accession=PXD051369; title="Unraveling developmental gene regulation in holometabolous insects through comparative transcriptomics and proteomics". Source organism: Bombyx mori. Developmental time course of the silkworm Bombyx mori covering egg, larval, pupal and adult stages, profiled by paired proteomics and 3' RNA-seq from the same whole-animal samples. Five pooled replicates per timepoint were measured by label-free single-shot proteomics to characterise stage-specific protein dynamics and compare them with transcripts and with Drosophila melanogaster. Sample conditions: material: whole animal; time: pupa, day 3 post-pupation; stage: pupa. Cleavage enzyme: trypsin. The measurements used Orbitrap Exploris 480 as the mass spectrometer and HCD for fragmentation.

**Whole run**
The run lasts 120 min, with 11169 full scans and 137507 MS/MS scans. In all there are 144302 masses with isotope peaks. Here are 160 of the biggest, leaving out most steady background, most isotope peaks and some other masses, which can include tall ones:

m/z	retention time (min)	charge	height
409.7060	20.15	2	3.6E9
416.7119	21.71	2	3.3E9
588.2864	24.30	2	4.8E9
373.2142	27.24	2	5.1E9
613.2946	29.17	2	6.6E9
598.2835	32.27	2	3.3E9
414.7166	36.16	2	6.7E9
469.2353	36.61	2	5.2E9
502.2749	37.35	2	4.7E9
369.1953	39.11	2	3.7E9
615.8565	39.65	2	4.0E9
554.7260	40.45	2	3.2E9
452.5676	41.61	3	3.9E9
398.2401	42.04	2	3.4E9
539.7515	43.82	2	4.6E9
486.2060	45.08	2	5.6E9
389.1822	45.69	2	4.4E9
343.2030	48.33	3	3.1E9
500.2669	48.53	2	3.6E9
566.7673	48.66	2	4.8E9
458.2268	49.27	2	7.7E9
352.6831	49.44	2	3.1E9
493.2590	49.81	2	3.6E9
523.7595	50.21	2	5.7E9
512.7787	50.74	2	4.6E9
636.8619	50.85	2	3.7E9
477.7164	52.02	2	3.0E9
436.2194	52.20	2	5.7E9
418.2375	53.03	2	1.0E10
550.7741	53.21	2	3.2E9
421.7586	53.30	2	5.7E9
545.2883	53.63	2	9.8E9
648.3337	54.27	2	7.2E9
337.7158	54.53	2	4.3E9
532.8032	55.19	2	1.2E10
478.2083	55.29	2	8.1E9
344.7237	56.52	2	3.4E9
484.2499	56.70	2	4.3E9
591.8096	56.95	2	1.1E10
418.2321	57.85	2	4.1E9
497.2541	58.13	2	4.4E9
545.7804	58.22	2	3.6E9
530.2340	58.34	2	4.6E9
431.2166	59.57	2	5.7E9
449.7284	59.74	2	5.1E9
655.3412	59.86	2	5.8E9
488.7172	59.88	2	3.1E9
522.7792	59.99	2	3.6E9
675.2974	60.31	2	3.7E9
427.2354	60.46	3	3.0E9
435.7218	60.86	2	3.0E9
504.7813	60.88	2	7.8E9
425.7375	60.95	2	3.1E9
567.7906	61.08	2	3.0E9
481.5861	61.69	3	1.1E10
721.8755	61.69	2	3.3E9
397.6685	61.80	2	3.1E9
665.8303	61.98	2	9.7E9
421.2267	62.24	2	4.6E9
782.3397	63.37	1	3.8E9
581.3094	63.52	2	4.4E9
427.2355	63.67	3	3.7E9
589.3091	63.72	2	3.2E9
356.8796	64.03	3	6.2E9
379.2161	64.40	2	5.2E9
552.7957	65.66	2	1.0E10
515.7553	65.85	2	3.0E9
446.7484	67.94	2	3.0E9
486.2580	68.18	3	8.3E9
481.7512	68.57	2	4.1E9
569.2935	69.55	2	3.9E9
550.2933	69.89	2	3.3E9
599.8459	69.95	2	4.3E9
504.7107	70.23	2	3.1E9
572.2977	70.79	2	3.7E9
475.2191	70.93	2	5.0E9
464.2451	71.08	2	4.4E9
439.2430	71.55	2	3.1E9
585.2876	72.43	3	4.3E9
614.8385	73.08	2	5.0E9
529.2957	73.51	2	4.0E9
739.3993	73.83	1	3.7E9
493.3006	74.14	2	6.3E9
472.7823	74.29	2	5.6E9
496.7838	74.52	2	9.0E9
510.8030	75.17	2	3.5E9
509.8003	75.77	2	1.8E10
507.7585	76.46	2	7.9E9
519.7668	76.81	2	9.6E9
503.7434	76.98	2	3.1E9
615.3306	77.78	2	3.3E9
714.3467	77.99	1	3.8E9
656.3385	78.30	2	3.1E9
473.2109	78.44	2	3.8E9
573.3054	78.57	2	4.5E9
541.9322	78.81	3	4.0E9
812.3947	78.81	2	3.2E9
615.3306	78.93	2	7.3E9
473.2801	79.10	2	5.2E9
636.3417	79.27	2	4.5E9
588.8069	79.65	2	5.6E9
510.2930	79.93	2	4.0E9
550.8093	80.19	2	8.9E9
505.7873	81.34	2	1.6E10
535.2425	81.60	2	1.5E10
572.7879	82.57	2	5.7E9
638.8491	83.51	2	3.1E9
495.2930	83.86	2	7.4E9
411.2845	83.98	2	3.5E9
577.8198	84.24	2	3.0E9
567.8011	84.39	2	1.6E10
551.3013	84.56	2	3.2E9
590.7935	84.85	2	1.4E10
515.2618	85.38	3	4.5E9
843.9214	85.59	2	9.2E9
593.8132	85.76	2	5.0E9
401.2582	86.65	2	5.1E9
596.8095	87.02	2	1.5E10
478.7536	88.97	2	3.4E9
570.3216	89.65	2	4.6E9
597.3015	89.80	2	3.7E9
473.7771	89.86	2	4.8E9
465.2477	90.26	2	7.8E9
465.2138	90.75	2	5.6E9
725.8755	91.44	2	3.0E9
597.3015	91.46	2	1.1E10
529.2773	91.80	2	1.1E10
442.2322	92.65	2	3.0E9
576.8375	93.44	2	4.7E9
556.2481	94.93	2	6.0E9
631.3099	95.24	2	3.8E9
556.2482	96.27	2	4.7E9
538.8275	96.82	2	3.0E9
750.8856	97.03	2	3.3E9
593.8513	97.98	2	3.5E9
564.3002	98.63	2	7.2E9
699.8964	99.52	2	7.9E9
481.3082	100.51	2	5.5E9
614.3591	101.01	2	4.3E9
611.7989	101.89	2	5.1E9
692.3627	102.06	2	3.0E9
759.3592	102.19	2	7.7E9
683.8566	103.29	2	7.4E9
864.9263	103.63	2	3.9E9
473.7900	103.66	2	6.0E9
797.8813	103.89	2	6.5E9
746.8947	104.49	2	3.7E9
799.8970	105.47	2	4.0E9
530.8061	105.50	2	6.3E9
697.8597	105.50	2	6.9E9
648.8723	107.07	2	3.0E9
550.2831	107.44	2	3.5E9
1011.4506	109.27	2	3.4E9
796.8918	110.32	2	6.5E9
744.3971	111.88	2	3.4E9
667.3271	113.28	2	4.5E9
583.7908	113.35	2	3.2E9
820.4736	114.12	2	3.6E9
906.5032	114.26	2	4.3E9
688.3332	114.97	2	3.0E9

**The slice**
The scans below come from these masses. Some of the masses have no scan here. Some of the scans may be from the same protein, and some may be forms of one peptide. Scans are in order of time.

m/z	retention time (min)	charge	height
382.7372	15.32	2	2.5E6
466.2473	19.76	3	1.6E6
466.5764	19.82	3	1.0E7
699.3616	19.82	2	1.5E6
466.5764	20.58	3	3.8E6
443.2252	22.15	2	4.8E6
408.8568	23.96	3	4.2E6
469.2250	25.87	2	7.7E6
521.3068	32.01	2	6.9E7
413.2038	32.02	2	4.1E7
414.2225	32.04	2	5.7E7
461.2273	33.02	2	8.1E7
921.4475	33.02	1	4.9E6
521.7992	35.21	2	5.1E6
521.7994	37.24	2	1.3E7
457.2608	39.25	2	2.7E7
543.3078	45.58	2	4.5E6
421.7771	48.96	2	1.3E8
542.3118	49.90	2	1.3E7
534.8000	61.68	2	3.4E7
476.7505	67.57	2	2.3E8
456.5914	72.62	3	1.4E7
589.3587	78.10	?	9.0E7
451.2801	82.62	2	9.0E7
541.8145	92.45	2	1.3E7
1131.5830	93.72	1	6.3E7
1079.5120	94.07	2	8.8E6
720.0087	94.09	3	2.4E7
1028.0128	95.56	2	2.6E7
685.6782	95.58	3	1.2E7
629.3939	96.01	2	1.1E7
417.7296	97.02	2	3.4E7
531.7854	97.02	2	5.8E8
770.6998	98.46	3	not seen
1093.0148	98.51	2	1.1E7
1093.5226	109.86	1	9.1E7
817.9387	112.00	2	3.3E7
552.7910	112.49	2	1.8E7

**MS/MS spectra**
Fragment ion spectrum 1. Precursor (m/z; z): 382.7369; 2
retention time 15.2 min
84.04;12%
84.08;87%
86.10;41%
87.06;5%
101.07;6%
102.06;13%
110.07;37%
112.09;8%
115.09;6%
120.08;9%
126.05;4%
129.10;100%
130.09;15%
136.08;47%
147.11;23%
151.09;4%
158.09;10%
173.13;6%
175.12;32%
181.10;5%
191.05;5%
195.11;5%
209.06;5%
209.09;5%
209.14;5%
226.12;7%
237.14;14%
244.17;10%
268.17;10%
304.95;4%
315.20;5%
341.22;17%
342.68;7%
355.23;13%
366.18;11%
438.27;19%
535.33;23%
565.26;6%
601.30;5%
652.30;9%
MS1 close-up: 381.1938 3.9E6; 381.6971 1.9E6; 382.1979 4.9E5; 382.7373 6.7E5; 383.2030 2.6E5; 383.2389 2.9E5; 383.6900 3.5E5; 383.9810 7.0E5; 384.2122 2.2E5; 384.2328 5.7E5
Proposed sequence: KTPPPPK
Reliability: 95%
Could also be: none close
From: Large ribosomal subunit protein uL4 C-terminal domain-containing protein (692659, A0A8R2C6L3)
Fragment annotation: 84.08 imm K-NH3, 129.10 y1-H2O, 130.09 y1-NH3, 147.11 y1, 244.17 y2, 268.17 y5++, 341.22 y3, 438.27 y4, 535.33 y5

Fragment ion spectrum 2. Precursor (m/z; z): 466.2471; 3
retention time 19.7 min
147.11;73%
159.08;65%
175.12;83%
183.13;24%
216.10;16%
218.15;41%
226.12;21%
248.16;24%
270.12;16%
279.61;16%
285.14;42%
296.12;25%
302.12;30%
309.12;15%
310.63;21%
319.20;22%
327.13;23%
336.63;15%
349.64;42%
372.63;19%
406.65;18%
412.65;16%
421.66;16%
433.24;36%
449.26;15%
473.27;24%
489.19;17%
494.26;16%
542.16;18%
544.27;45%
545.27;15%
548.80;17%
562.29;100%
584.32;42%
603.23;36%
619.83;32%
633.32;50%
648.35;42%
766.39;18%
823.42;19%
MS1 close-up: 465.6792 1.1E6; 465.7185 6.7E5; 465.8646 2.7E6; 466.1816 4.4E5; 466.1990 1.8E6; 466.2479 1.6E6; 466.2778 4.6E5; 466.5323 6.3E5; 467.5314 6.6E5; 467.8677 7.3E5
Proposed sequence: TGAAQRPNGAPQTK
Reliability: 99%
Could also be: none close
From: small monomeric GTPase (733058, Q19N36)
Fragment annotation: 147.11 y1, 159.08 b2, 226.12 int. GAP, 248.16 y2, 473.27 y4, 548.80 y10++, 584.32 y11++, 619.83 y12++, 648.35 y13++
Likely interfering peptide: FHM(ox)GNC(cam)AENTAK, charge 3, m/z 465.86; its peaks: 218.15 y2, 285.14 b2, 319.20 y3, 433.24 y4, 489.19 b4, 562.29 y5, 603.23 b5, 633.32 y6

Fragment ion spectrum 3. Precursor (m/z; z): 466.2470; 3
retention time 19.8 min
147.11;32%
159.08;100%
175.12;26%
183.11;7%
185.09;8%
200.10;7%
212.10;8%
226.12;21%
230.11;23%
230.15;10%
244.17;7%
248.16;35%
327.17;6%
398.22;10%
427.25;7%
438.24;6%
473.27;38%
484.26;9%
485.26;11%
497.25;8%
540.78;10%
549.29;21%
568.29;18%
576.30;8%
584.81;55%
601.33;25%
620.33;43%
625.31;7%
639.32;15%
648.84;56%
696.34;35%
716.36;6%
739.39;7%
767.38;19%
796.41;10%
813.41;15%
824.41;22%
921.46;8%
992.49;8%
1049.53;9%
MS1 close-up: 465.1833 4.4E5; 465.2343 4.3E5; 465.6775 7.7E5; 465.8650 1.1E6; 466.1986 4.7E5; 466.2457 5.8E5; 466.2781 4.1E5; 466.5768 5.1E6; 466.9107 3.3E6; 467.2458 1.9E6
Same precursor as scan 2 and at about the same time. The peaks in common include that scan's b2, y1, y2 and y4.
Proposed sequence: TGAAQRPNGAPQTK
Reliability: 90%
Could also be: none close
From: small monomeric GTPase (733058, Q19N36)
Fragment annotation: 147.11 y1, 159.08 b2, 200.10 int. GAA, 212.10 b3-H2O, 226.12 int. GAP, 230.11 b3, 230.15 y2-H2O, 248.16 y2, 327.17 int. PQT, 427.25 int. AAQR, 473.27 y4, 568.29 b6-NH3, 601.33 y6, 796.41 b8

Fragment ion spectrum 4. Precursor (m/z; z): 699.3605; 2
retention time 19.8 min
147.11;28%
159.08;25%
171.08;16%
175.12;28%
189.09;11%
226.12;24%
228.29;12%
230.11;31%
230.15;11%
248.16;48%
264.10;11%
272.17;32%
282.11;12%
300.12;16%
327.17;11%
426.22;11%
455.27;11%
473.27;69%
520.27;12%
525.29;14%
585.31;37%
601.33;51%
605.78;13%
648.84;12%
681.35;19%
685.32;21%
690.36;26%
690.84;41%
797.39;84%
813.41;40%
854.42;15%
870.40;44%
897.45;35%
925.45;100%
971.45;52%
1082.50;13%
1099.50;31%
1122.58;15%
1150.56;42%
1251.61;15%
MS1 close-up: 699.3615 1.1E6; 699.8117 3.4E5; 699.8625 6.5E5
Compared with scan 2, the neutral mass is about 0.99 Da heavier. Recurring here: that scan's b2, y1, y2 and y4. Shifted by that mass, divided by the ion's charge: that scan's y13++ to 648.84.
Proposed sequence: TGAAQRPN(deam)GAPQTK
Reliability: 99%
Could also be: none close
From: small monomeric GTPase (733058, Q19N36)
Fragment annotation: 147.11 y1, 159.08 b2, 226.12 int. PQ, 230.11 b3, 230.15 y2-H2O, 248.16 y2, 327.17 int. PQT, 455.27 y4-H2O, 473.27 y4, 585.31 b6, 601.33 y6, 648.84 y13++, 690.36 p-H2O++, 690.84 p-NH3++, 797.39 b8, 813.41 y8, 925.45 b10, 1150.56 b12, 1251.61 b13

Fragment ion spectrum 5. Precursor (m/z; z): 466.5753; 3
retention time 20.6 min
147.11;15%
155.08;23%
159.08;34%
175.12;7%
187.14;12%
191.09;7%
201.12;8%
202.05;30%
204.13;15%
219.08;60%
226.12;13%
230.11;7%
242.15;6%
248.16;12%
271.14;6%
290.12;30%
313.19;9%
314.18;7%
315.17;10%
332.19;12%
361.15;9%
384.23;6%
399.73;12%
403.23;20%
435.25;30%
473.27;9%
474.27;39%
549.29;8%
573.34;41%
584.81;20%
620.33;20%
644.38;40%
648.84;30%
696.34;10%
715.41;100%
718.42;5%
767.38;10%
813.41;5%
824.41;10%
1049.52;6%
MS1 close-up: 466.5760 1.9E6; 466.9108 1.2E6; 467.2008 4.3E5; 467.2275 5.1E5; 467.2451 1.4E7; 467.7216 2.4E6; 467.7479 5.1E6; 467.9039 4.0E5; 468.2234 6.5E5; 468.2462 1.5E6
Same neutral mass as scan 4, at another charge. The peaks in common include that scan's b2, b3, y1, y2, y4, y8 and y13++.
Proposed sequence: TGAAQRPN(deam)GAPQTK
Reliability: 90%
Could also be: none close
From: small monomeric GTPase (733058, Q19N36)
Fragment annotation: 147.11 y1, 159.08 b2, 226.12 int. GAP, 230.11 b3, 248.16 y2, 271.14 int. AAQ, 473.27 y4, 549.29 y10++, 584.81 y11++, 620.33 y12++, 648.84 y13++, 813.41 y8

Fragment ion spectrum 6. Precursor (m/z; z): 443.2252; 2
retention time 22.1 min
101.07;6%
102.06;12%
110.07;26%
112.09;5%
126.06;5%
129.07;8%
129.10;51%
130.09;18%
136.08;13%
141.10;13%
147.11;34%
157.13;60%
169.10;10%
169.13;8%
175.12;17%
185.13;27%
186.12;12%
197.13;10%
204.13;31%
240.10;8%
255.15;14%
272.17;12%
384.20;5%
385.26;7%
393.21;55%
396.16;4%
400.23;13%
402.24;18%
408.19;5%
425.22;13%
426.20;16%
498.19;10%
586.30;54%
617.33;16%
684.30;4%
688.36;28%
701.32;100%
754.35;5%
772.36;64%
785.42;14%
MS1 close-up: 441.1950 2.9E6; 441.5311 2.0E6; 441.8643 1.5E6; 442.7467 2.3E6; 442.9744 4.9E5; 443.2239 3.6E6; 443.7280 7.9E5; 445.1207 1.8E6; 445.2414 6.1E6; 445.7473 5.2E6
Proposed sequence: LADGEQPR
Reliability: 99%
Could also be: none close
From: small monomeric GTPase (733058, Q19N36)
Fragment annotation: 101.07 imm Q, 102.06 imm E, 112.09 imm R-NH3, 157.13 a2, 175.12 y1, 185.13 b2, 255.15 y2-NH3, 272.17 y2, 400.23 y3, 586.30 y5, 684.30 y6-NH3, 701.32 y6, 754.35 y7-H2O, 772.36 y7

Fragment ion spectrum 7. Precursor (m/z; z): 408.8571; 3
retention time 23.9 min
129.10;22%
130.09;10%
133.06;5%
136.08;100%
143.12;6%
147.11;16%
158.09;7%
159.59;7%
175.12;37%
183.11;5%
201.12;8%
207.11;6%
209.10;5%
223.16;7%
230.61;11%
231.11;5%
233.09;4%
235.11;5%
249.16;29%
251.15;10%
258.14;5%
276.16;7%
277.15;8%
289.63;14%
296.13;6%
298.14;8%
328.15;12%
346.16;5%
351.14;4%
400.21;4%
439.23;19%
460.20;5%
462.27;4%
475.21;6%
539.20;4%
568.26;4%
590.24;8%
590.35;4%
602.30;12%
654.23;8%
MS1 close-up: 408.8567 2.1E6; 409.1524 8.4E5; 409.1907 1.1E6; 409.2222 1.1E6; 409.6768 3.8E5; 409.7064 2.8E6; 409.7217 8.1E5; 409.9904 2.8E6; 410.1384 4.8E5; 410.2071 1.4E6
Proposed sequence: HAHNYYYTR
Reliability: 99%
Could also be: none close
From: NADH dehydrogenase [ubiquinone] 1 alpha subcomplex subunit 7 (101746922, A0A8R2ASW7)
Fragment annotation: 136.08 imm Y, 158.09 y1-NH3, 175.12 y1, 209.10 b2, 230.61 b4++, 328.15 b3-H2O, 346.16 b3, 439.23 y3, 460.20 b4, 475.21 b7++, 602.30 y4

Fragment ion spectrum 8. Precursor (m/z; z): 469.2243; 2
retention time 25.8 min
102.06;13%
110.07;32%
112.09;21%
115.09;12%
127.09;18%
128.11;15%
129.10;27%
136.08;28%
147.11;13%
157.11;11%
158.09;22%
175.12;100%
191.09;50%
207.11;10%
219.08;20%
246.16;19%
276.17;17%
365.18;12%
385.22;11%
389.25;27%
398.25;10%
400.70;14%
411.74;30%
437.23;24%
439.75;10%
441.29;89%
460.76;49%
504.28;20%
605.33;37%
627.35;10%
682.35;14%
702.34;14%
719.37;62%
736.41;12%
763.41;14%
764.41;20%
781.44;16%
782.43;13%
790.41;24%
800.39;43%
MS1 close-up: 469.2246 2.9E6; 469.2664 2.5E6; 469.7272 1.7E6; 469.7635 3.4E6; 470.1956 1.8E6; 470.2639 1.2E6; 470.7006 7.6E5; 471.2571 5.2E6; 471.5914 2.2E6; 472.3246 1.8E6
Proposed sequence: M(ox)ANTDLTR
Reliability: 99%
Could also be: none close
From: Large ribosomal subunit protein uL4 C-terminal domain-containing protein (692659, A0A8R2C6L3)
Fragment annotation: 112.09 imm R-NH3, 157.11 y1-H2O, 158.09 y1-NH3, 175.12 y1, 191.09 a2, 219.08 b2, 276.17 y2, 389.25 y3, 437.23 p-CH4SO++, 504.28 y4, 605.33 y5, 702.34 y6-NH3, 719.37 y6, 790.41 y7

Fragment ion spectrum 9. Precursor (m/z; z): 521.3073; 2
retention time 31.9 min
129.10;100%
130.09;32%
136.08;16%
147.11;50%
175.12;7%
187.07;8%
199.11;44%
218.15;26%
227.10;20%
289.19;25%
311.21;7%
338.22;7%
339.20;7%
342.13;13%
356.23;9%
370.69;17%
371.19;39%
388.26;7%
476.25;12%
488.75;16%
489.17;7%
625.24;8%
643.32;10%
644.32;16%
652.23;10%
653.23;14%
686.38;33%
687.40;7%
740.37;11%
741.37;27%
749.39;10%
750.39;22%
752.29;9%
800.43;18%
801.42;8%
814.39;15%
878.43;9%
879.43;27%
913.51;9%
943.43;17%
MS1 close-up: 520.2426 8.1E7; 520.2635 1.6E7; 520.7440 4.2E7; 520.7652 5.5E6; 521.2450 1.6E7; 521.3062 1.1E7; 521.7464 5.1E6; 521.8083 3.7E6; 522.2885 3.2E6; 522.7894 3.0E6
Proposed sequence: KLNPLTNNK
Reliability: 99%
Could also be: none close
From: Large ribosomal subunit protein uL4 C-terminal domain-containing protein (692659, A0A8R2C6L3)
Fragment annotation: 129.10 y1-H2O, 130.09 y1-NH3, 147.11 y1, 338.22 b3-H2O, 339.20 b3-NH3, 356.23 b3, 476.25 y4, 686.38 y6, 800.43 y7, 913.51 y8

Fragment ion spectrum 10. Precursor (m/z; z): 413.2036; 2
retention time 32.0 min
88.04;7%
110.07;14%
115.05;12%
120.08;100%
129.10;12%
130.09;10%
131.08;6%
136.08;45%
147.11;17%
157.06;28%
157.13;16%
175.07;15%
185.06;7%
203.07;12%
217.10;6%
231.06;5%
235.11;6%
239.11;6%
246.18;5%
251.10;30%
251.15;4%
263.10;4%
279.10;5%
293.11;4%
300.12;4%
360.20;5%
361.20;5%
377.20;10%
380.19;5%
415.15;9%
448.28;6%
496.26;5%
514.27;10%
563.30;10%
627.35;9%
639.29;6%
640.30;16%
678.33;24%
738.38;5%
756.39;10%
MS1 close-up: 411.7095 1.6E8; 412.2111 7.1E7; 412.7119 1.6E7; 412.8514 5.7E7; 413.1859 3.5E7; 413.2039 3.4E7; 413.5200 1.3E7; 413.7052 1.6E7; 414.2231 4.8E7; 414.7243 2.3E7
Proposed sequence: FDDTTVK
Reliability: 99%
Could also be: none close
From: small monomeric GTPase (733058, Q19N36)
Fragment annotation: 88.04 imm D, 120.08 imm F, 129.10 y1-H2O, 130.09 y1-NH3, 147.11 y1, 235.11 a2, 246.18 y2, 263.10 b2, 448.28 y4, 563.30 y5, 678.33 y6

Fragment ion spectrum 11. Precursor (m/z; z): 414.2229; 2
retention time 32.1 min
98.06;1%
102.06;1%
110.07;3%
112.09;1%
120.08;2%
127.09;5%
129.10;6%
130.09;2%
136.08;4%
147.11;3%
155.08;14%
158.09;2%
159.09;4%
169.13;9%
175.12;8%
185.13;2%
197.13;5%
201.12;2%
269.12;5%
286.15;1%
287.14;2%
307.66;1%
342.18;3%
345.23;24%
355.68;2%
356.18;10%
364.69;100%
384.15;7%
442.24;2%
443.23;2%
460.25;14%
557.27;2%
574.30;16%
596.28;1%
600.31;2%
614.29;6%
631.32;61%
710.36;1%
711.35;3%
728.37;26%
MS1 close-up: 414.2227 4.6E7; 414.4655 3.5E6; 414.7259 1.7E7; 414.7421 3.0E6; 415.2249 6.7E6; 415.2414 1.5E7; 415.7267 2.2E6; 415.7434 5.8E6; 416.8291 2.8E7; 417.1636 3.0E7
Proposed sequence: no reliable match

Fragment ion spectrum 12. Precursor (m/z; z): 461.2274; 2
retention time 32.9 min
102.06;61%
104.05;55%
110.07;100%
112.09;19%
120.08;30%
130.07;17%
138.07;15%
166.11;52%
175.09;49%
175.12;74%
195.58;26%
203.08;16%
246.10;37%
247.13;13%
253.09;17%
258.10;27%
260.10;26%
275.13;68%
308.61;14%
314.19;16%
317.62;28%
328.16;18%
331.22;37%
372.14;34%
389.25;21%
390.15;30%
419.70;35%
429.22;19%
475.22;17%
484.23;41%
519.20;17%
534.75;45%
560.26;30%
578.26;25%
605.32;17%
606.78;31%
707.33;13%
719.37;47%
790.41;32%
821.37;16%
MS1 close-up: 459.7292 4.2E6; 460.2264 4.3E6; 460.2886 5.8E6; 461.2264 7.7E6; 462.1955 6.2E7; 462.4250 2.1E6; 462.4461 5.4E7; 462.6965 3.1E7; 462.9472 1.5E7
Relative to scan 8, this peptide measures about 15.99 Da lighter. The peaks in common include that scan's y1, y3, y5, y6 and y7. Shifted by that mass: that scan's b2 to 203.08.
Proposed sequence: MANTDLTR
Reliability: 99%
Could also be: none close
From: Large ribosomal subunit protein uL4 C-terminal domain-containing protein (692659, A0A8R2C6L3)
Fragment annotation: 104.05 imm M, 112.09 imm R-NH3, 175.09 a2, 175.12 y1, 203.08 b2, 389.25 y3, 605.32 y5, 719.37 y6, 790.41 y7

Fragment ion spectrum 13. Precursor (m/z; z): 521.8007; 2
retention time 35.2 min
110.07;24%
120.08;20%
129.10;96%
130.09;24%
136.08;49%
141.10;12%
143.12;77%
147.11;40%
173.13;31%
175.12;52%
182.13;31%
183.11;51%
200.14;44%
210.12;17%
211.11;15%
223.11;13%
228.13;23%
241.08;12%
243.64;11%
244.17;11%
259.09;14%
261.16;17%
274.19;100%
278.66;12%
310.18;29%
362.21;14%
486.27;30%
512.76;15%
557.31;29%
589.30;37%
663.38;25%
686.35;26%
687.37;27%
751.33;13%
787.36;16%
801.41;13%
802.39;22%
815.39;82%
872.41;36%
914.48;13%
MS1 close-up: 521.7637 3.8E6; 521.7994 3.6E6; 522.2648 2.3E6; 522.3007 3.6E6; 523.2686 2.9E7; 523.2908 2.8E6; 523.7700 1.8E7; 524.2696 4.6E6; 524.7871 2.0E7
Proposed sequence: KLNPLTNN(deam)K
Reliability: 35%
Could also be: KLNPLTN(deam)NK, 30%; KLN(deam)PLTNNK, 5%
From: Large ribosomal subunit protein uL4 C-terminal domain-containing protein (692659, A0A8R2C6L3), if the peptide is right
Fragment annotation, assuming the first: 129.10 y1-H2O, 130.09 y1-NH3, 147.11 y1, 687.37 y6, 801.41 y7, 914.48 y8

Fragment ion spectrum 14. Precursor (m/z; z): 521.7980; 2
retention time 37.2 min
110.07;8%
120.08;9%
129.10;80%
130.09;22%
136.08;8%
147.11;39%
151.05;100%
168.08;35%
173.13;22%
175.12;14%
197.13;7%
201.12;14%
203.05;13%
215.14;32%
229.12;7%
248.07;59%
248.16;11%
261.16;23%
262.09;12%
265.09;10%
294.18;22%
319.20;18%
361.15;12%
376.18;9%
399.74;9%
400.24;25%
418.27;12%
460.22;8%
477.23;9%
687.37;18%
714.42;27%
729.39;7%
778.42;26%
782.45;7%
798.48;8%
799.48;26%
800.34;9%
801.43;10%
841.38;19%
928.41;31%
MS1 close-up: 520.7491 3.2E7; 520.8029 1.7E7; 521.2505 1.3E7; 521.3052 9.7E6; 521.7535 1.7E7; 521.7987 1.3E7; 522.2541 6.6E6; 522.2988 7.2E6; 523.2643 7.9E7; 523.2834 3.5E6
Against scan 9, this peptide measures about 0.98 Da heavier. The peaks in common include scan 9's y1. Moved by the same mass: scan 9's y4 to 477.23, y6 to 687.37.
Proposed sequence: KLNPLTN(deam)NK
Reliability: 90%
Could also be: KLNPLTNN(deam)K, 5%
From: Large ribosomal subunit protein uL4 C-terminal domain-containing protein (692659, A0A8R2C6L3)
Fragment annotation, assuming the first: 129.10 y1-H2O, 130.09 y1-NH3, 147.11 y1, 261.16 y2, 376.18 y3, 477.23 y4, 687.37 y6

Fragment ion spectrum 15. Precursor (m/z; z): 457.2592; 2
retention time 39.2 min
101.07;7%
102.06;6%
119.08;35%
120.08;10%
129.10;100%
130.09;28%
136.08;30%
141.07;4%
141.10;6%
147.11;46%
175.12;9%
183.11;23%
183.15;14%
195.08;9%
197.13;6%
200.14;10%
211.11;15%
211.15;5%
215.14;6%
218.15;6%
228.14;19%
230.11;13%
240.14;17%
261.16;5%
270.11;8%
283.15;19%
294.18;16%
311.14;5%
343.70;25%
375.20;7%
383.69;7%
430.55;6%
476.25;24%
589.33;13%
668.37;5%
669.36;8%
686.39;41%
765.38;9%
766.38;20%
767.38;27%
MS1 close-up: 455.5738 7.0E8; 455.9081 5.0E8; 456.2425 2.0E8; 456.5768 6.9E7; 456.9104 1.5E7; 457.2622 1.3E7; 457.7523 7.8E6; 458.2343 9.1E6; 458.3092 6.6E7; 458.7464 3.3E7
Against scan 9, this peptide measures about 128.10 Da lighter. The peaks in common include that scan's y1, y4 and y6. Moved by the same mass: scan 9's b3 to 228.14 (b2 here).
Proposed sequence: LNPLTNNK
Reliability: 99%
Could also be: none close
From: Large ribosomal subunit protein uL4 C-terminal domain-containing protein (692659, A0A8R2C6L3)
Fragment annotation: 129.10 y1-H2O, 130.09 y1-NH3, 147.11 y1, 200.14 a2, 211.11 b2-NH3, 228.14 b2, 230.11 y4-NH3++, 261.16 y2, 343.70 y6++, 375.20 y3, 476.25 y4, 589.33 y5, 669.36 y6-NH3, 686.39 y6

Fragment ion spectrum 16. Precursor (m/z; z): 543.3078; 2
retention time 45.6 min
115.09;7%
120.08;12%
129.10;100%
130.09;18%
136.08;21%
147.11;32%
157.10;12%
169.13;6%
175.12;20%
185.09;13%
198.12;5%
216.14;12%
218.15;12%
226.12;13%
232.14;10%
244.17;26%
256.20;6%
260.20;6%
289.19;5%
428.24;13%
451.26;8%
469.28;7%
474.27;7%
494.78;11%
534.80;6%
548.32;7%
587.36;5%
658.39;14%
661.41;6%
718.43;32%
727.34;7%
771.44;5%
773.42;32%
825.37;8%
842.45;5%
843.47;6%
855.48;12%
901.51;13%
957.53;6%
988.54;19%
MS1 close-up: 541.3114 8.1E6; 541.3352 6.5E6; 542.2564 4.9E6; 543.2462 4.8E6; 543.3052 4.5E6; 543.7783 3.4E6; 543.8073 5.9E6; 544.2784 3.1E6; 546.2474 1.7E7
Proposed sequence: KNFNLPQPK
Reliability: 99%
Could also be: none close
From: Large ribosomal subunit protein uL4 C-terminal domain-containing protein (692659, A0A8R2C6L3)
Fragment annotation: 120.08 imm F, 129.10 y1-H2O, 130.09 y1-NH3, 147.11 y1, 226.12 b2-NH3, 244.17 y2, 469.28 y4, 534.80 p-NH3++, 843.47 y7
Likely interfering peptide: AC(cam)HGIYPLR, charge 2, m/z 543.78; its peaks: 175.12 y1, 548.32 y4, 661.41 y5, 718.43 y6, 855.48 y7

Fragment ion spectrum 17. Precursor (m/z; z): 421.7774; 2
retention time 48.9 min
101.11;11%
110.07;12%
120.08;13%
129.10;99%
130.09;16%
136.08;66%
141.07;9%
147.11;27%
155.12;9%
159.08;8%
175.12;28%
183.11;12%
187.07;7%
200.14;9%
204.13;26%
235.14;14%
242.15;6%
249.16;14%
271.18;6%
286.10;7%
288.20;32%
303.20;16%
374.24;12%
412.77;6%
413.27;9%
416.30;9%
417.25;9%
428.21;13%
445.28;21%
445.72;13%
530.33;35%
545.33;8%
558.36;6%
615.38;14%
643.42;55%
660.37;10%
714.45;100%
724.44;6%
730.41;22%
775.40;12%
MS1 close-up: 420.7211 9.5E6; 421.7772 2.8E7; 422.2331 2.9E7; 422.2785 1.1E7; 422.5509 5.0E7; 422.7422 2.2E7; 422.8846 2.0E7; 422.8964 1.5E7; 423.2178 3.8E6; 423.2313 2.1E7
Proposed sequence: KAILELR
Reliability: 99%
Could also be: none close
From: Large ribosomal subunit protein uL4 C-terminal domain-containing protein (692659, A0A8R2C6L3)
Fragment annotation: 101.11 a1, 175.12 y1, 183.11 b2-NH3, 200.14 b2, 271.18 y2-NH3, 288.20 y2, 412.77 p-H2O++, 417.25 y3, 530.33 y4, 643.42 y5, 714.45 y6

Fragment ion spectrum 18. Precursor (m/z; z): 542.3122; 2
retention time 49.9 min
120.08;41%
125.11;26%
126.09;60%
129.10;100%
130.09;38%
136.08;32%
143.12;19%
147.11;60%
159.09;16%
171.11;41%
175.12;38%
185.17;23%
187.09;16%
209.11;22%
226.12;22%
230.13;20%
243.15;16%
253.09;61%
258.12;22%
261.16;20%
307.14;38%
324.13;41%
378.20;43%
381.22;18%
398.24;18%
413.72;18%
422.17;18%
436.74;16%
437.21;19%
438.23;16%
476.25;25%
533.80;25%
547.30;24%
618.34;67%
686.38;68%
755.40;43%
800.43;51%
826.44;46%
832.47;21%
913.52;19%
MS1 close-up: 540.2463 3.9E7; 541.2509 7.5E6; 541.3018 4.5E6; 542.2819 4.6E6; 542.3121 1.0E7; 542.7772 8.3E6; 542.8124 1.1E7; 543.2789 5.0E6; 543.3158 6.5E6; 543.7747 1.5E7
Compared with scan 9, the neutral mass is about 42.01 Da heavier. Shared peaks include that scan's y1, y4, y6, y7 and y8. Moved by the same mass: that scan's b3 to 398.24.
Proposed sequence: (ac)-KLNPLTNNK
Reliability: 90%
Could also be: none close
From: Large ribosomal subunit protein uL4 C-terminal domain-containing protein (692659, A0A8R2C6L3)
Fragment annotation: 129.10 y1-H2O, 130.09 y1-NH3, 143.12 a1, 147.11 y1, 171.11 b1, 243.15 y2-H2O, 261.16 y2, 381.22 b3-NH3, 398.24 b3, 476.25 y4, 533.80 p-NH3++, 686.38 y6, 800.43 y7, 913.52 y8

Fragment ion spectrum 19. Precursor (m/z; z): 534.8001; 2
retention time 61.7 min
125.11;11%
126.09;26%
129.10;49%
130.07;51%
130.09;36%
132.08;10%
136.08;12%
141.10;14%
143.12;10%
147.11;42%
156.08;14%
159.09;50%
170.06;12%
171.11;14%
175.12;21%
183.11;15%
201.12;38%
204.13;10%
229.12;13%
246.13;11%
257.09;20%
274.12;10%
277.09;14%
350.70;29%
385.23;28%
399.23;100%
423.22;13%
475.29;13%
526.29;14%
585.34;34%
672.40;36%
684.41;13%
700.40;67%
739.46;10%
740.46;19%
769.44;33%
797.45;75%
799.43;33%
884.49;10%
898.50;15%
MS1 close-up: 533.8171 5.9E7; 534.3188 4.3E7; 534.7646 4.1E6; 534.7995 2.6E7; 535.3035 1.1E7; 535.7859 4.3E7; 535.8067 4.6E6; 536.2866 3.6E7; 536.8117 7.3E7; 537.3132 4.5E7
Proposed sequence: EVAPPIDVTK
Reliability: 75%
Could also be: none close
From: NADH dehydrogenase [ubiquinone] 1 alpha subcomplex subunit 7 (101746922, A0A8R2ASW7), if the peptide is right
Fragment annotation: 129.10 y1-H2O, 130.09 y1-NH3, 147.11 y1, 201.12 a2, 229.12 b2, 385.23 y7++, 423.22 int. PPID, 526.29 p-NH3++, 672.40 y6, 769.44 y7

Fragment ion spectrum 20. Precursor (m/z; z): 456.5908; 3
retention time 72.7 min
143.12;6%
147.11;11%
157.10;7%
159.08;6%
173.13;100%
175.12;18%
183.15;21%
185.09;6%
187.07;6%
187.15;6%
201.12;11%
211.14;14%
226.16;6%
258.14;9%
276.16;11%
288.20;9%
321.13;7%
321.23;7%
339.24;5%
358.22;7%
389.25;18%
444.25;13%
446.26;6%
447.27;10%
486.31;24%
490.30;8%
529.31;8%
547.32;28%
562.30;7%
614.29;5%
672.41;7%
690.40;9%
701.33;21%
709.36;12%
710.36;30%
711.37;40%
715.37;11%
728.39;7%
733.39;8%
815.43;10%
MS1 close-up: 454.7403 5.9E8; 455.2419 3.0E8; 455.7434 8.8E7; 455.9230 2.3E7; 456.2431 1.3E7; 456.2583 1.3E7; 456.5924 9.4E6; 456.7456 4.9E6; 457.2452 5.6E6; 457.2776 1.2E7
Proposed sequence: unidentified
Some peaks fit a peptide that may have been co-isolated: KPLFFGEGTTLR, charge 3, m/z 455.92; its peaks: 175.12 y1, 226.16 b2, 288.20 y2, 339.24 b3, 389.25 y3, 486.31 b4, 490.30 y4, 547.32 y5, 690.40 b6, 733.39 y7

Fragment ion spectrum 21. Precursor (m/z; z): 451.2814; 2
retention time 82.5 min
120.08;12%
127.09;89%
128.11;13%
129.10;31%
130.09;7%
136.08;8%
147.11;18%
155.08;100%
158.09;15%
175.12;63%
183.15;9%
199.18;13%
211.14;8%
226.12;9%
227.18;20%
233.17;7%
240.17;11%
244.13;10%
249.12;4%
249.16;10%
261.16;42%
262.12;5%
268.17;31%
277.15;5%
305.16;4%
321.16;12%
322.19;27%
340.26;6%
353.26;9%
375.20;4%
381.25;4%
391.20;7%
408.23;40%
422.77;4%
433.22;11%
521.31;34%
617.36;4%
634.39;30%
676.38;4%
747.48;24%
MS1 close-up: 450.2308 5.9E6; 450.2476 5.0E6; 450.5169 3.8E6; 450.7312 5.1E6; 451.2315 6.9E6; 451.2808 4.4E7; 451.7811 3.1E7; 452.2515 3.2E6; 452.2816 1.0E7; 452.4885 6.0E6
Proposed sequence: GPLIIFNK
Reliability: 99%
Could also be: none close
From: Large ribosomal subunit protein uL4 C-terminal domain-containing protein (692659, A0A8R2C6L3)
Fragment annotation: 120.08 imm F, 127.09 a2, 129.10 y1-H2O, 130.09 y1-NH3, 147.11 y1, 155.08 b2, 183.15 int. PL-CO, 199.18 int. LI-CO, 211.14 int. PL, 227.18 int. LI, 240.17 a3, 244.13 y2-NH3, 261.16 y2, 262.12 int. FN, 268.17 b3, 340.26 int. LII, 353.26 a4, 375.20 int. IFN, 381.25 b4, 391.20 y3-NH3, 408.23 y3, 422.77 y7++, 521.31 y4, 634.39 y5, 747.48 y6

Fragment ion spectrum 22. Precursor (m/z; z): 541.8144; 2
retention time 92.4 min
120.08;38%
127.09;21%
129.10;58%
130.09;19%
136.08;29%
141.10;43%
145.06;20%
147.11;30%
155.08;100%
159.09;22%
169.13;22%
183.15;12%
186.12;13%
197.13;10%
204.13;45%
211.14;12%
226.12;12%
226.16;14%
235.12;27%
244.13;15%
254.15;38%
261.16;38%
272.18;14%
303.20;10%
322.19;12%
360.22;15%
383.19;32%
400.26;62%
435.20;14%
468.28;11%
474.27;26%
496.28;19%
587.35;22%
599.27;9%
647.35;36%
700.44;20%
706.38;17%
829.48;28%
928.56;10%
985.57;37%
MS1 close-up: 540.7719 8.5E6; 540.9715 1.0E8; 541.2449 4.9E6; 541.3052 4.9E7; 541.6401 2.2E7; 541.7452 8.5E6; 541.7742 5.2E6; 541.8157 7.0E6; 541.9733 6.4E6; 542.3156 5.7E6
Proposed sequence: PGVELLNVNK
Reliability: 99%
Could also be: none close
From: Large ribosomal subunit protein uL4 C-terminal domain-containing protein (692659, A0A8R2C6L3)
Fragment annotation: 127.09 a2, 129.10 y1-H2O, 130.09 y1-NH3, 147.11 y1, 155.08 b2, 226.16 a3, 244.13 y2-NH3, 254.15 b3, 261.16 y2, 360.22 y3, 383.19 b4, 468.28 a5, 474.27 y4, 496.28 b5, 587.35 y5, 700.44 y6, 706.38 b7-NH3, 829.48 y7, 928.56 y8, 985.57 y9

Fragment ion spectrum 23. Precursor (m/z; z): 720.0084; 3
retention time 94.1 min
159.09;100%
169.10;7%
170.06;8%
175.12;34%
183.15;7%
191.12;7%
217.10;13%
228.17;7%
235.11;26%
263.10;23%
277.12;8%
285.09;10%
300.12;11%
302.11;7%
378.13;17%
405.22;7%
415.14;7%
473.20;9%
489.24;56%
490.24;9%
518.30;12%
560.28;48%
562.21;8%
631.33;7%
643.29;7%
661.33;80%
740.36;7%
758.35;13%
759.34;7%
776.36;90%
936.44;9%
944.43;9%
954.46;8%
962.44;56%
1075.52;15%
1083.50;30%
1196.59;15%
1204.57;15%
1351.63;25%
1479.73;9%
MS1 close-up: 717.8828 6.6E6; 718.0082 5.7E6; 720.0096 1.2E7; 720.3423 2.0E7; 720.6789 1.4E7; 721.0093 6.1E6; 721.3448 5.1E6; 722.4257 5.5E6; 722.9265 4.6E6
Proposed sequence: FDDTTVKFEIWDTAGQER
Reliability: 99%
Could also be: none close
From: small monomeric GTPase (733058, Q19N36)
Fragment annotation: 159.09 imm W, 175.12 y1, 228.17 int. VK, 235.11 a2, 263.10 b2, 277.12 int. FE, 302.11 int. WD, 378.13 b3, 405.22 int. KFE, 473.20 y8-NH3++, 489.24 y4, 518.30 int. KFEI, 560.28 y5, 661.33 y6, 740.36 y12++, 758.35 y7-H2O, 759.34 y7-NH3, 776.36 y7, 936.44 b8-H2O, 944.43 y8-H2O, 954.46 b8, 962.44 y8, 1075.52 y9, 1083.50 b9, 1196.59 b10, 1204.57 y10, 1351.63 y11, 1479.73 y12

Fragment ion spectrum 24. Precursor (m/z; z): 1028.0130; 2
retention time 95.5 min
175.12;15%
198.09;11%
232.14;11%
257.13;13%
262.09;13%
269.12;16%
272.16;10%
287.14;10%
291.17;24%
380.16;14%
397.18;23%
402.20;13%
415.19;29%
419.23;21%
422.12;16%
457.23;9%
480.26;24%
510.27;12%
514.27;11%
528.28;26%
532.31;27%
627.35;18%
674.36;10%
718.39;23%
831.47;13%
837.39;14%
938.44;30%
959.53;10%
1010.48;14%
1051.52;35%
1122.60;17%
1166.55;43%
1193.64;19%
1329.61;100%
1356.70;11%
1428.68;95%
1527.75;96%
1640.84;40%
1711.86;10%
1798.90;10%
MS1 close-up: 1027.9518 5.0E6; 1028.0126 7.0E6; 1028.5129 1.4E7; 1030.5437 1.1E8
Proposed sequence: GAQSAIVVYDITNQDTFGR
Reliability: 99%
Could also be: none close
From: small monomeric GTPase (733058, Q19N36)
Fragment annotation: 175.12 y1, 232.14 y2, 257.13 b3, 269.12 int. AQS-H2O, 272.16 int. SAI, 287.14 int. AQS, 397.18 b5-H2O, 415.19 b5, 480.26 y4, 510.27 b6-H2O, 528.28 b6, 627.35 b7, 837.39 y7, 938.44 y8, 1051.52 y9, 1166.55 y10, 1329.61 y11, 1428.68 y12, 1527.75 y13, 1640.84 y14, 1711.86 y15, 1798.90 y16
Likely interfering peptide: M(ox)NC(cam)M(ox)EYAYQLWLQGSK, charge 2, m/z 1027.44; its peaks: 262.09 b2, 291.17 y3, 419.23 y4, 422.12 b3, 532.31 y5, 718.39 y6, 831.47 y7, 959.53 y8, 1122.60 y9, 1193.64 y10, 1356.70 y11

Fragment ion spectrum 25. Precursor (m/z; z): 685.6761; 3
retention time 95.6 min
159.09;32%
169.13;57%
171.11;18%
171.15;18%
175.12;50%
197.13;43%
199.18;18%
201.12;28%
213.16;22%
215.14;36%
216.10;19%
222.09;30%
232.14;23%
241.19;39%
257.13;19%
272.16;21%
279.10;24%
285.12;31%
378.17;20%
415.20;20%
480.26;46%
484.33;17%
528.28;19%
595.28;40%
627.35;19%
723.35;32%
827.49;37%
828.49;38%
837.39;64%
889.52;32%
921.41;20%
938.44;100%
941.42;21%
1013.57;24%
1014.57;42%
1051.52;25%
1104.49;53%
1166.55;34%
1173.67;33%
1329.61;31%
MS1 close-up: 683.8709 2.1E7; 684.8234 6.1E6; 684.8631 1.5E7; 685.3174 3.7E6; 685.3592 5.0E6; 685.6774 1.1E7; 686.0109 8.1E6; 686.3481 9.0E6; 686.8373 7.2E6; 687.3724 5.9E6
Same neutral mass as scan 24, at another charge and at about the same time. The peaks in common include scan 24's y1, y2, y4, y7, y8, y9, y10 and y11.
Proposed sequence: GAQSAIVVYDITNQDTFGR
Reliability: 99%
Could also be: none close
From: small monomeric GTPase (733058, Q19N36)
Fragment annotation: 175.12 y1, 197.13 int. IT-H2O, 213.16 int. IV, 215.14 int. IT, 216.10 int. QS, 232.14 y2, 257.13 b3, 272.16 int. SAI, 279.10 int. YD, 378.17 int. VYD, 415.20 b5, 480.26 y4, 528.28 b6, 595.28 y5, 627.35 b7, 723.35 y6, 837.39 y7, 921.41 y8-NH3, 938.44 y8, 1051.52 y9, 1166.55 y10, 1329.61 y11

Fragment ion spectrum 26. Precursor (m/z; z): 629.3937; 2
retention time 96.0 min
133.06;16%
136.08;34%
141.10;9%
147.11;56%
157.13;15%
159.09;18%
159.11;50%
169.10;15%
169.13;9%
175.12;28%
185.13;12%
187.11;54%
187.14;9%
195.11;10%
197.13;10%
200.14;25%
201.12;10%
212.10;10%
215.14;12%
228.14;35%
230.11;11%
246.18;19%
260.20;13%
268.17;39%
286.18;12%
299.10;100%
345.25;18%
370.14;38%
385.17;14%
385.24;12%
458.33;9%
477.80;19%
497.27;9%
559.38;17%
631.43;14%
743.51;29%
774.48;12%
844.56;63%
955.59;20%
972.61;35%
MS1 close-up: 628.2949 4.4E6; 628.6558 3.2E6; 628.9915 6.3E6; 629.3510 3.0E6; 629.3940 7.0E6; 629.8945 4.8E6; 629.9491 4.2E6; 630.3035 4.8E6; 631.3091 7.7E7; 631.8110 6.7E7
Proposed sequence: VSVQTIATIVVK
Reliability: 99%
Could also be: none close
From: Protein snakeskin (H9JBU5)
Fragment annotation: 147.11 y1, 157.13 int. IA-CO, 159.11 a2, 169.10 b2-H2O, 185.13 int. IA, 187.11 b2, 197.13 int. TI-H2O, 200.14 int. VQ-CO, 212.10 int. QT-H2O, 215.14 int. TI, 228.14 int. VQ, 230.11 int. QT, 246.18 y2, 268.17 b3-H2O, 286.18 b3, 345.25 y3, 458.33 y4, 477.80 y9-H2O++, 497.27 b5-H2O, 559.38 y5, 743.51 y7, 844.56 y8, 955.59 y9-NH3, 972.61 y9

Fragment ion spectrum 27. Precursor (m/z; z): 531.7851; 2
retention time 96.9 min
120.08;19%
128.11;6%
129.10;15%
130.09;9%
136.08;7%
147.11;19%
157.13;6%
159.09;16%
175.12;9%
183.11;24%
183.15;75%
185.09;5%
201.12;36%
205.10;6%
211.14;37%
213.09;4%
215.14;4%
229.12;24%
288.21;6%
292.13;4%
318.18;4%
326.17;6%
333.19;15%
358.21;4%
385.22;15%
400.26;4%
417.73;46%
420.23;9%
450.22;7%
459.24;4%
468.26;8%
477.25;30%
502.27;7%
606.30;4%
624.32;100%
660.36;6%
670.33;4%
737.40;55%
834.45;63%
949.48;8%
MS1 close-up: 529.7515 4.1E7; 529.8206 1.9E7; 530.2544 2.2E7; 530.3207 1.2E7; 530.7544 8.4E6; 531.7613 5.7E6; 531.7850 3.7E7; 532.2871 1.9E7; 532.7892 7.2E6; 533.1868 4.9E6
Proposed sequence: LDPLFGSWK
Reliability: 99%
Could also be: none close
From: Large ribosomal subunit protein uL4 C-terminal domain-containing protein (692659, A0A8R2C6L3)
Fragment annotation: 120.08 imm F, 129.10 y1-H2O, 130.09 y1-NH3, 147.11 y1, 159.09 imm W, 183.15 int. PL-CO, 185.09 int. DP-CO, 201.12 a2, 205.10 int. FG, 211.14 int. PL, 213.09 int. DP, 229.12 b2, 292.13 int. FGS, 318.18 int. LFG, 326.17 b3, 333.19 y2, 358.21 int. PLF, 417.73 y7++, 420.23 y3, 459.24 y4-H2O, 477.25 y4, 502.27 int. PLFGS, 606.30 y5-H2O, 624.32 y5, 737.40 y6, 834.45 y7, 949.48 y8

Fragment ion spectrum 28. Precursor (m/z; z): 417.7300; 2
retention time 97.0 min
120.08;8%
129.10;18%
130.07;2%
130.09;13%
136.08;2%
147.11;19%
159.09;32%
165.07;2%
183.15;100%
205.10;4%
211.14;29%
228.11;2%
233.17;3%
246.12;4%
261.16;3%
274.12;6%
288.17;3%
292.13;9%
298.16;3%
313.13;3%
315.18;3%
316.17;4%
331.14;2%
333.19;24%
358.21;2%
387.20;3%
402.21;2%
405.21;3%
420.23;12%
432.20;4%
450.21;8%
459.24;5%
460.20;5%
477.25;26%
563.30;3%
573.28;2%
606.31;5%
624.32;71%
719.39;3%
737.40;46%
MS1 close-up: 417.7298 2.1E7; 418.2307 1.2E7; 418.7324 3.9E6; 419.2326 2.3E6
Relative to scan 27, the neutral mass is about 228.11 Da lighter. The two peak together, so the shorter may have broken off the longer in the ion source. Recurring here: that scan's y1, y2, y3, y4, y5 and y6.
Proposed sequence: PLFGSWK
Reliability: 99%
Could also be: none close
From: Large ribosomal subunit protein uL4 C-terminal domain-containing protein (692659, A0A8R2C6L3)
Fragment annotation: 120.08 imm F, 129.10 y1-H2O, 130.09 y1-NH3, 147.11 y1, 159.09 imm W, 183.15 a2, 205.10 int. FG, 211.14 b2, 233.17 int. LF-CO, 246.12 int. SW-CO, 261.16 int. LF, 274.12 int. SW, 292.13 int. FGS, 313.13 int. GSW-H2O, 315.18 y2-H2O, 316.17 y2-NH3, 331.14 int. GSW, 333.19 y2, 358.21 b3, 402.21 y3-H2O, 405.21 int. LFGS, 420.23 y3, 459.24 y4-H2O, 477.25 y4, 606.31 y5-H2O, 624.32 y5, 719.39 y6-H2O, 737.40 y6

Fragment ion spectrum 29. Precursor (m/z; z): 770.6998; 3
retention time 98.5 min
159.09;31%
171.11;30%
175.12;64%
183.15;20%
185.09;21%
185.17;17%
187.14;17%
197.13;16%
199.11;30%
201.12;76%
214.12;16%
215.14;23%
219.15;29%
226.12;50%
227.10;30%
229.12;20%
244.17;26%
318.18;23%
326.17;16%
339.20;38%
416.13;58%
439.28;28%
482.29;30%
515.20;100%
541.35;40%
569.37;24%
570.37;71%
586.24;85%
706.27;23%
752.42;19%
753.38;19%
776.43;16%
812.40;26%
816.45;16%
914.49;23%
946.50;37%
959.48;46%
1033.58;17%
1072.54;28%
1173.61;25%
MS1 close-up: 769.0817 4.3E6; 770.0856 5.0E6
Proposed sequence: DLPSYDANNFTLFNTDHGIR
Reliability: 90%
Could also be: none close
From: DET1- and DDB1-associated protein 1 (A0A8R2C8S7)
Fragment annotation: 175.12 y1, 201.12 a2, 229.12 b2, 326.17 b3, 482.29 y4, 812.40 y7, 959.48 y8, 1072.54 y9, 1173.61 y10

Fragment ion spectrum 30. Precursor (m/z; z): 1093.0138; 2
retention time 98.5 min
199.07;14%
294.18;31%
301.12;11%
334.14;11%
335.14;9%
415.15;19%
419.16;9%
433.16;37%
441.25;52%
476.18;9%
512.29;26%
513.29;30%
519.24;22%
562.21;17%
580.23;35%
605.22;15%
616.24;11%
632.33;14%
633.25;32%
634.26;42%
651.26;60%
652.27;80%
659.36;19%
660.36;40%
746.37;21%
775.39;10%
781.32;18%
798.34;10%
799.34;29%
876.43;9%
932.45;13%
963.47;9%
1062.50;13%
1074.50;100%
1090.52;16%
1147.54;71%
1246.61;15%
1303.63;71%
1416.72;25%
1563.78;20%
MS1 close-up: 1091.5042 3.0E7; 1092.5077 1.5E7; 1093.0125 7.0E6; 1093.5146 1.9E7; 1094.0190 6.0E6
Proposed sequence: TGYNGEFLGVGGTWNLNEEK
Reliability: 99%
Could also be: none close
From: Protein snakeskin (H9JBU5)
Fragment annotation: 301.12 int. NGE, 334.14 int. GEF, 335.14 int. GYN, 419.16 b4-NH3, 476.18 b5-NH3, 519.24 y4, 605.22 b6-NH3, 632.33 y5, 746.37 y6, 932.45 y7, 1090.52 y9, 1147.54 y10, 1246.61 y11, 1303.63 y12, 1416.72 y13, 1563.78 y14

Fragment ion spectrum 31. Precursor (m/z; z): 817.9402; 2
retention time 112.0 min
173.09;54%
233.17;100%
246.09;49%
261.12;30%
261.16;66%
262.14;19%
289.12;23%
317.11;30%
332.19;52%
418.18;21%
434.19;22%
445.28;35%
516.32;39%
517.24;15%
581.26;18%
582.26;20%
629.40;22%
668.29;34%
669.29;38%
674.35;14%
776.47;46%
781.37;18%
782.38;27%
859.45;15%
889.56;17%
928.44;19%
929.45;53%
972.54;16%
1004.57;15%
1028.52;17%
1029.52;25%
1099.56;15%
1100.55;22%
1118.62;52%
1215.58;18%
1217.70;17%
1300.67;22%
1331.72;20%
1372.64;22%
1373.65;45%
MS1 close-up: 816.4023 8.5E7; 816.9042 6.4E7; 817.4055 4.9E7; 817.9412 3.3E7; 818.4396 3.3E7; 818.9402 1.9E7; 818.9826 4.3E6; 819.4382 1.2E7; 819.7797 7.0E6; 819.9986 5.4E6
Proposed sequence: TAMNVNDIFLAIANK
Reliability: 90%
Could also be: none close
From: small monomeric GTPase (733058, Q19N36)
Fragment annotation: 173.09 b2, 261.16 y2, 332.19 y3, 418.18 b4, 445.28 y4, 516.32 y5, 517.24 b5, 629.40 y6, 776.47 y7, 889.56 y8, 1118.62 y10, 1217.70 y11, 1331.72 y12
Likely interfering peptide: LFGTDAVFLSFGDDK, charge 2, m/z 816.40; its peaks: 434.19 y4, 581.26 y5, 668.29 y6, 781.37 y7, 928.44 y8

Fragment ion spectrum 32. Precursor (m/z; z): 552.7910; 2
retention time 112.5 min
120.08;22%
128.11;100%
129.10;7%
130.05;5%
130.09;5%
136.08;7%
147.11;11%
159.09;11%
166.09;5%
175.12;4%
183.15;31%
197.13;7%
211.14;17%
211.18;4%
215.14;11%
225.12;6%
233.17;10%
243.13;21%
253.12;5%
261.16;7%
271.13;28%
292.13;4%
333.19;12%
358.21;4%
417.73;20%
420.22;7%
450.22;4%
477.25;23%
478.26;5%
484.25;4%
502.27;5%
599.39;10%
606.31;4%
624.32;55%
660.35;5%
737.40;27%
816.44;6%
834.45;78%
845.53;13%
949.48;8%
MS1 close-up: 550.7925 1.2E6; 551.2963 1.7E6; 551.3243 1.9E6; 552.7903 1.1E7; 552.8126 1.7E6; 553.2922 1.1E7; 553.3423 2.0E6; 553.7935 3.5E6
Relative to scan 27, this peptide measures about 42.01 Da heavier. Recurring here: scan 27's y2, y3, y4, y5, y6, y7, y7++ and y8. Shifted by that mass: that scan's b2 to 271.13.
Proposed sequence: (ac)-LDPLFGSWK
Reliability: 85%
Could also be: none close
From: Large ribosomal subunit protein uL4 C-terminal domain-containing protein (692659, A0A8R2C6L3)
Fragment annotation: 120.08 imm F, 128.11 a1, 129.10 y1-H2O, 130.09 y1-NH3, 147.11 y1, 159.09 imm W, 183.15 int. PL-CO, 211.14 int. PL, 233.17 int. LF-CO, 243.13 a2, 253.12 b2-H2O, 261.16 int. LF, 271.13 b2, 292.13 int. FGS, 333.19 y2, 358.21 int. PLF, 417.73 y7++, 420.22 y3, 477.25 y4, 502.27 int. PLFGS, 606.31 y5-H2O, 624.32 y5, 737.40 y6, 816.44 y7-H2O, 834.45 y7, 949.48 y8

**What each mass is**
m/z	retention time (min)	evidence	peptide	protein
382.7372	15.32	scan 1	KTPPPPK	Large ribosomal subunit protein uL4 C-terminal domain-containing protein (A0A8R2C6L3)
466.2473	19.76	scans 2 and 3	TGAAQRPNGAPQTK	small monomeric GTPase (Q19N36)
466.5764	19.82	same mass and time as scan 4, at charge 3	TGAAQRPN(deam)GAPQTK	small monomeric GTPase (Q19N36)
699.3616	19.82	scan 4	TGAAQRPN(deam)GAPQTK	small monomeric GTPase (Q19N36)
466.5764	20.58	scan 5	TGAAQRPN(deam)GAPQTK	small monomeric GTPase (Q19N36)
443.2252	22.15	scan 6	LADGEQPR	small monomeric GTPase (Q19N36)
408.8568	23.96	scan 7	HAHNYYYTR	NADH dehydrogenase [ubiquinone] 1 alpha subcomplex subunit 7 (A0A8R2ASW7)
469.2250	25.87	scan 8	M(ox)ANTDLTR	Large ribosomal subunit protein uL4 C-terminal domain-containing protein (A0A8R2C6L3)
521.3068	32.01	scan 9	KLNPLTNNK	Large ribosomal subunit protein uL4 C-terminal domain-containing protein (A0A8R2C6L3)
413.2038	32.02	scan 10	FDDTTVK	small monomeric GTPase (Q19N36)
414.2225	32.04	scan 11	unknown	-
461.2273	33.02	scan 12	MANTDLTR	Large ribosomal subunit protein uL4 C-terminal domain-containing protein (A0A8R2C6L3)
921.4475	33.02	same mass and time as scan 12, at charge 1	MANTDLTR	Large ribosomal subunit protein uL4 C-terminal domain-containing protein (A0A8R2C6L3)
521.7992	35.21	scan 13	KLNPLTNN(deam)K (only a guess)	Large ribosomal subunit protein uL4 C-terminal domain-containing protein (A0A8R2C6L3), if the peptide is right
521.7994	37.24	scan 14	KLNPLTN(deam)NK (site uncertain)	Large ribosomal subunit protein uL4 C-terminal domain-containing protein (A0A8R2C6L3)
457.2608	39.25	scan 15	LNPLTNNK	Large ribosomal subunit protein uL4 C-terminal domain-containing protein (A0A8R2C6L3)
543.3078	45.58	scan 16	KNFNLPQPK	Large ribosomal subunit protein uL4 C-terminal domain-containing protein (A0A8R2C6L3)
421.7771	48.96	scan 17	KAILELR	Large ribosomal subunit protein uL4 C-terminal domain-containing protein (A0A8R2C6L3)
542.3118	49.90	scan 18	(ac)-KLNPLTNNK	Large ribosomal subunit protein uL4 C-terminal domain-containing protein (A0A8R2C6L3)
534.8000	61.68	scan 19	EVAPPIDVTK (uncertain)	NADH dehydrogenase [ubiquinone] 1 alpha subcomplex subunit 7 (A0A8R2ASW7), if the peptide is right
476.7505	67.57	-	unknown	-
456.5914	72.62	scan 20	unknown	-
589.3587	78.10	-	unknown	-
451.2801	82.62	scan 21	GPLIIFNK	Large ribosomal subunit protein uL4 C-terminal domain-containing protein (A0A8R2C6L3)
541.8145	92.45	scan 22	PGVELLNVNK	Large ribosomal subunit protein uL4 C-terminal domain-containing protein (A0A8R2C6L3)
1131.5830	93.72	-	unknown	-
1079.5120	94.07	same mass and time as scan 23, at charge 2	FDDTTVKFEIWDTAGQER	small monomeric GTPase (Q19N36)
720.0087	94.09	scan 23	FDDTTVKFEIWDTAGQER	small monomeric GTPase (Q19N36)
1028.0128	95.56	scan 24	GAQSAIVVYDITNQDTFGR	small monomeric GTPase (Q19N36)
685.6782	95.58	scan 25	GAQSAIVVYDITNQDTFGR	small monomeric GTPase (Q19N36)
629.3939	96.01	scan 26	VSVQTIATIVVK	Protein snakeskin (H9JBU5)
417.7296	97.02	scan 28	PLFGSWK	Large ribosomal subunit protein uL4 C-terminal domain-containing protein (A0A8R2C6L3)
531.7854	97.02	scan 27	LDPLFGSWK	Large ribosomal subunit protein uL4 C-terminal domain-containing protein (A0A8R2C6L3)
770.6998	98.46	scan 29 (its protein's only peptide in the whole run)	DLPSYDANNFTLFNTDHGIR	DET1- and DDB1-associated protein 1 (A0A8R2C8S7) (rests on one peptide)
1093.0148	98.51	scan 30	TGYNGEFLGVGGTWNLNEEK	Protein snakeskin (H9JBU5)
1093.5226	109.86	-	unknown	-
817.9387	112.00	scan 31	TAMNVNDIFLAIANK	small monomeric GTPase (Q19N36)
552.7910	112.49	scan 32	(ac)-LDPLFGSWK	Large ribosomal subunit protein uL4 C-terminal domain-containing protein (A0A8R2C6L3)

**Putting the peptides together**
- Scans 1, 8, 9, 12, 14, 15, 16, 17, 18, 21, 22, 27, 28 and 32: 10 peptides of Large ribosomal subunit protein uL4 C-terminal domain-containing protein (692659, A0A8R2C6L3). These scans cover residues 209-216, 228-237, 263-271, 278-294, 318-326, 341-347 and 400-406 of its 434 residues. Scan 13 may belong here too.
- Scans 2, 3, 4, 5, 6, 10, 23, 24, 25 and 31: 6 peptides of small monomeric GTPase (733058, Q19N36). These scans cover residues 6-19, 66-83, 94-112, 168-182 and 200-207 of its 213 residues.
- Scans 26 and 30: 2 peptides of Protein snakeskin (H9JBU5). These scans cover residues 2-13 and 29-48 of its 157 residues.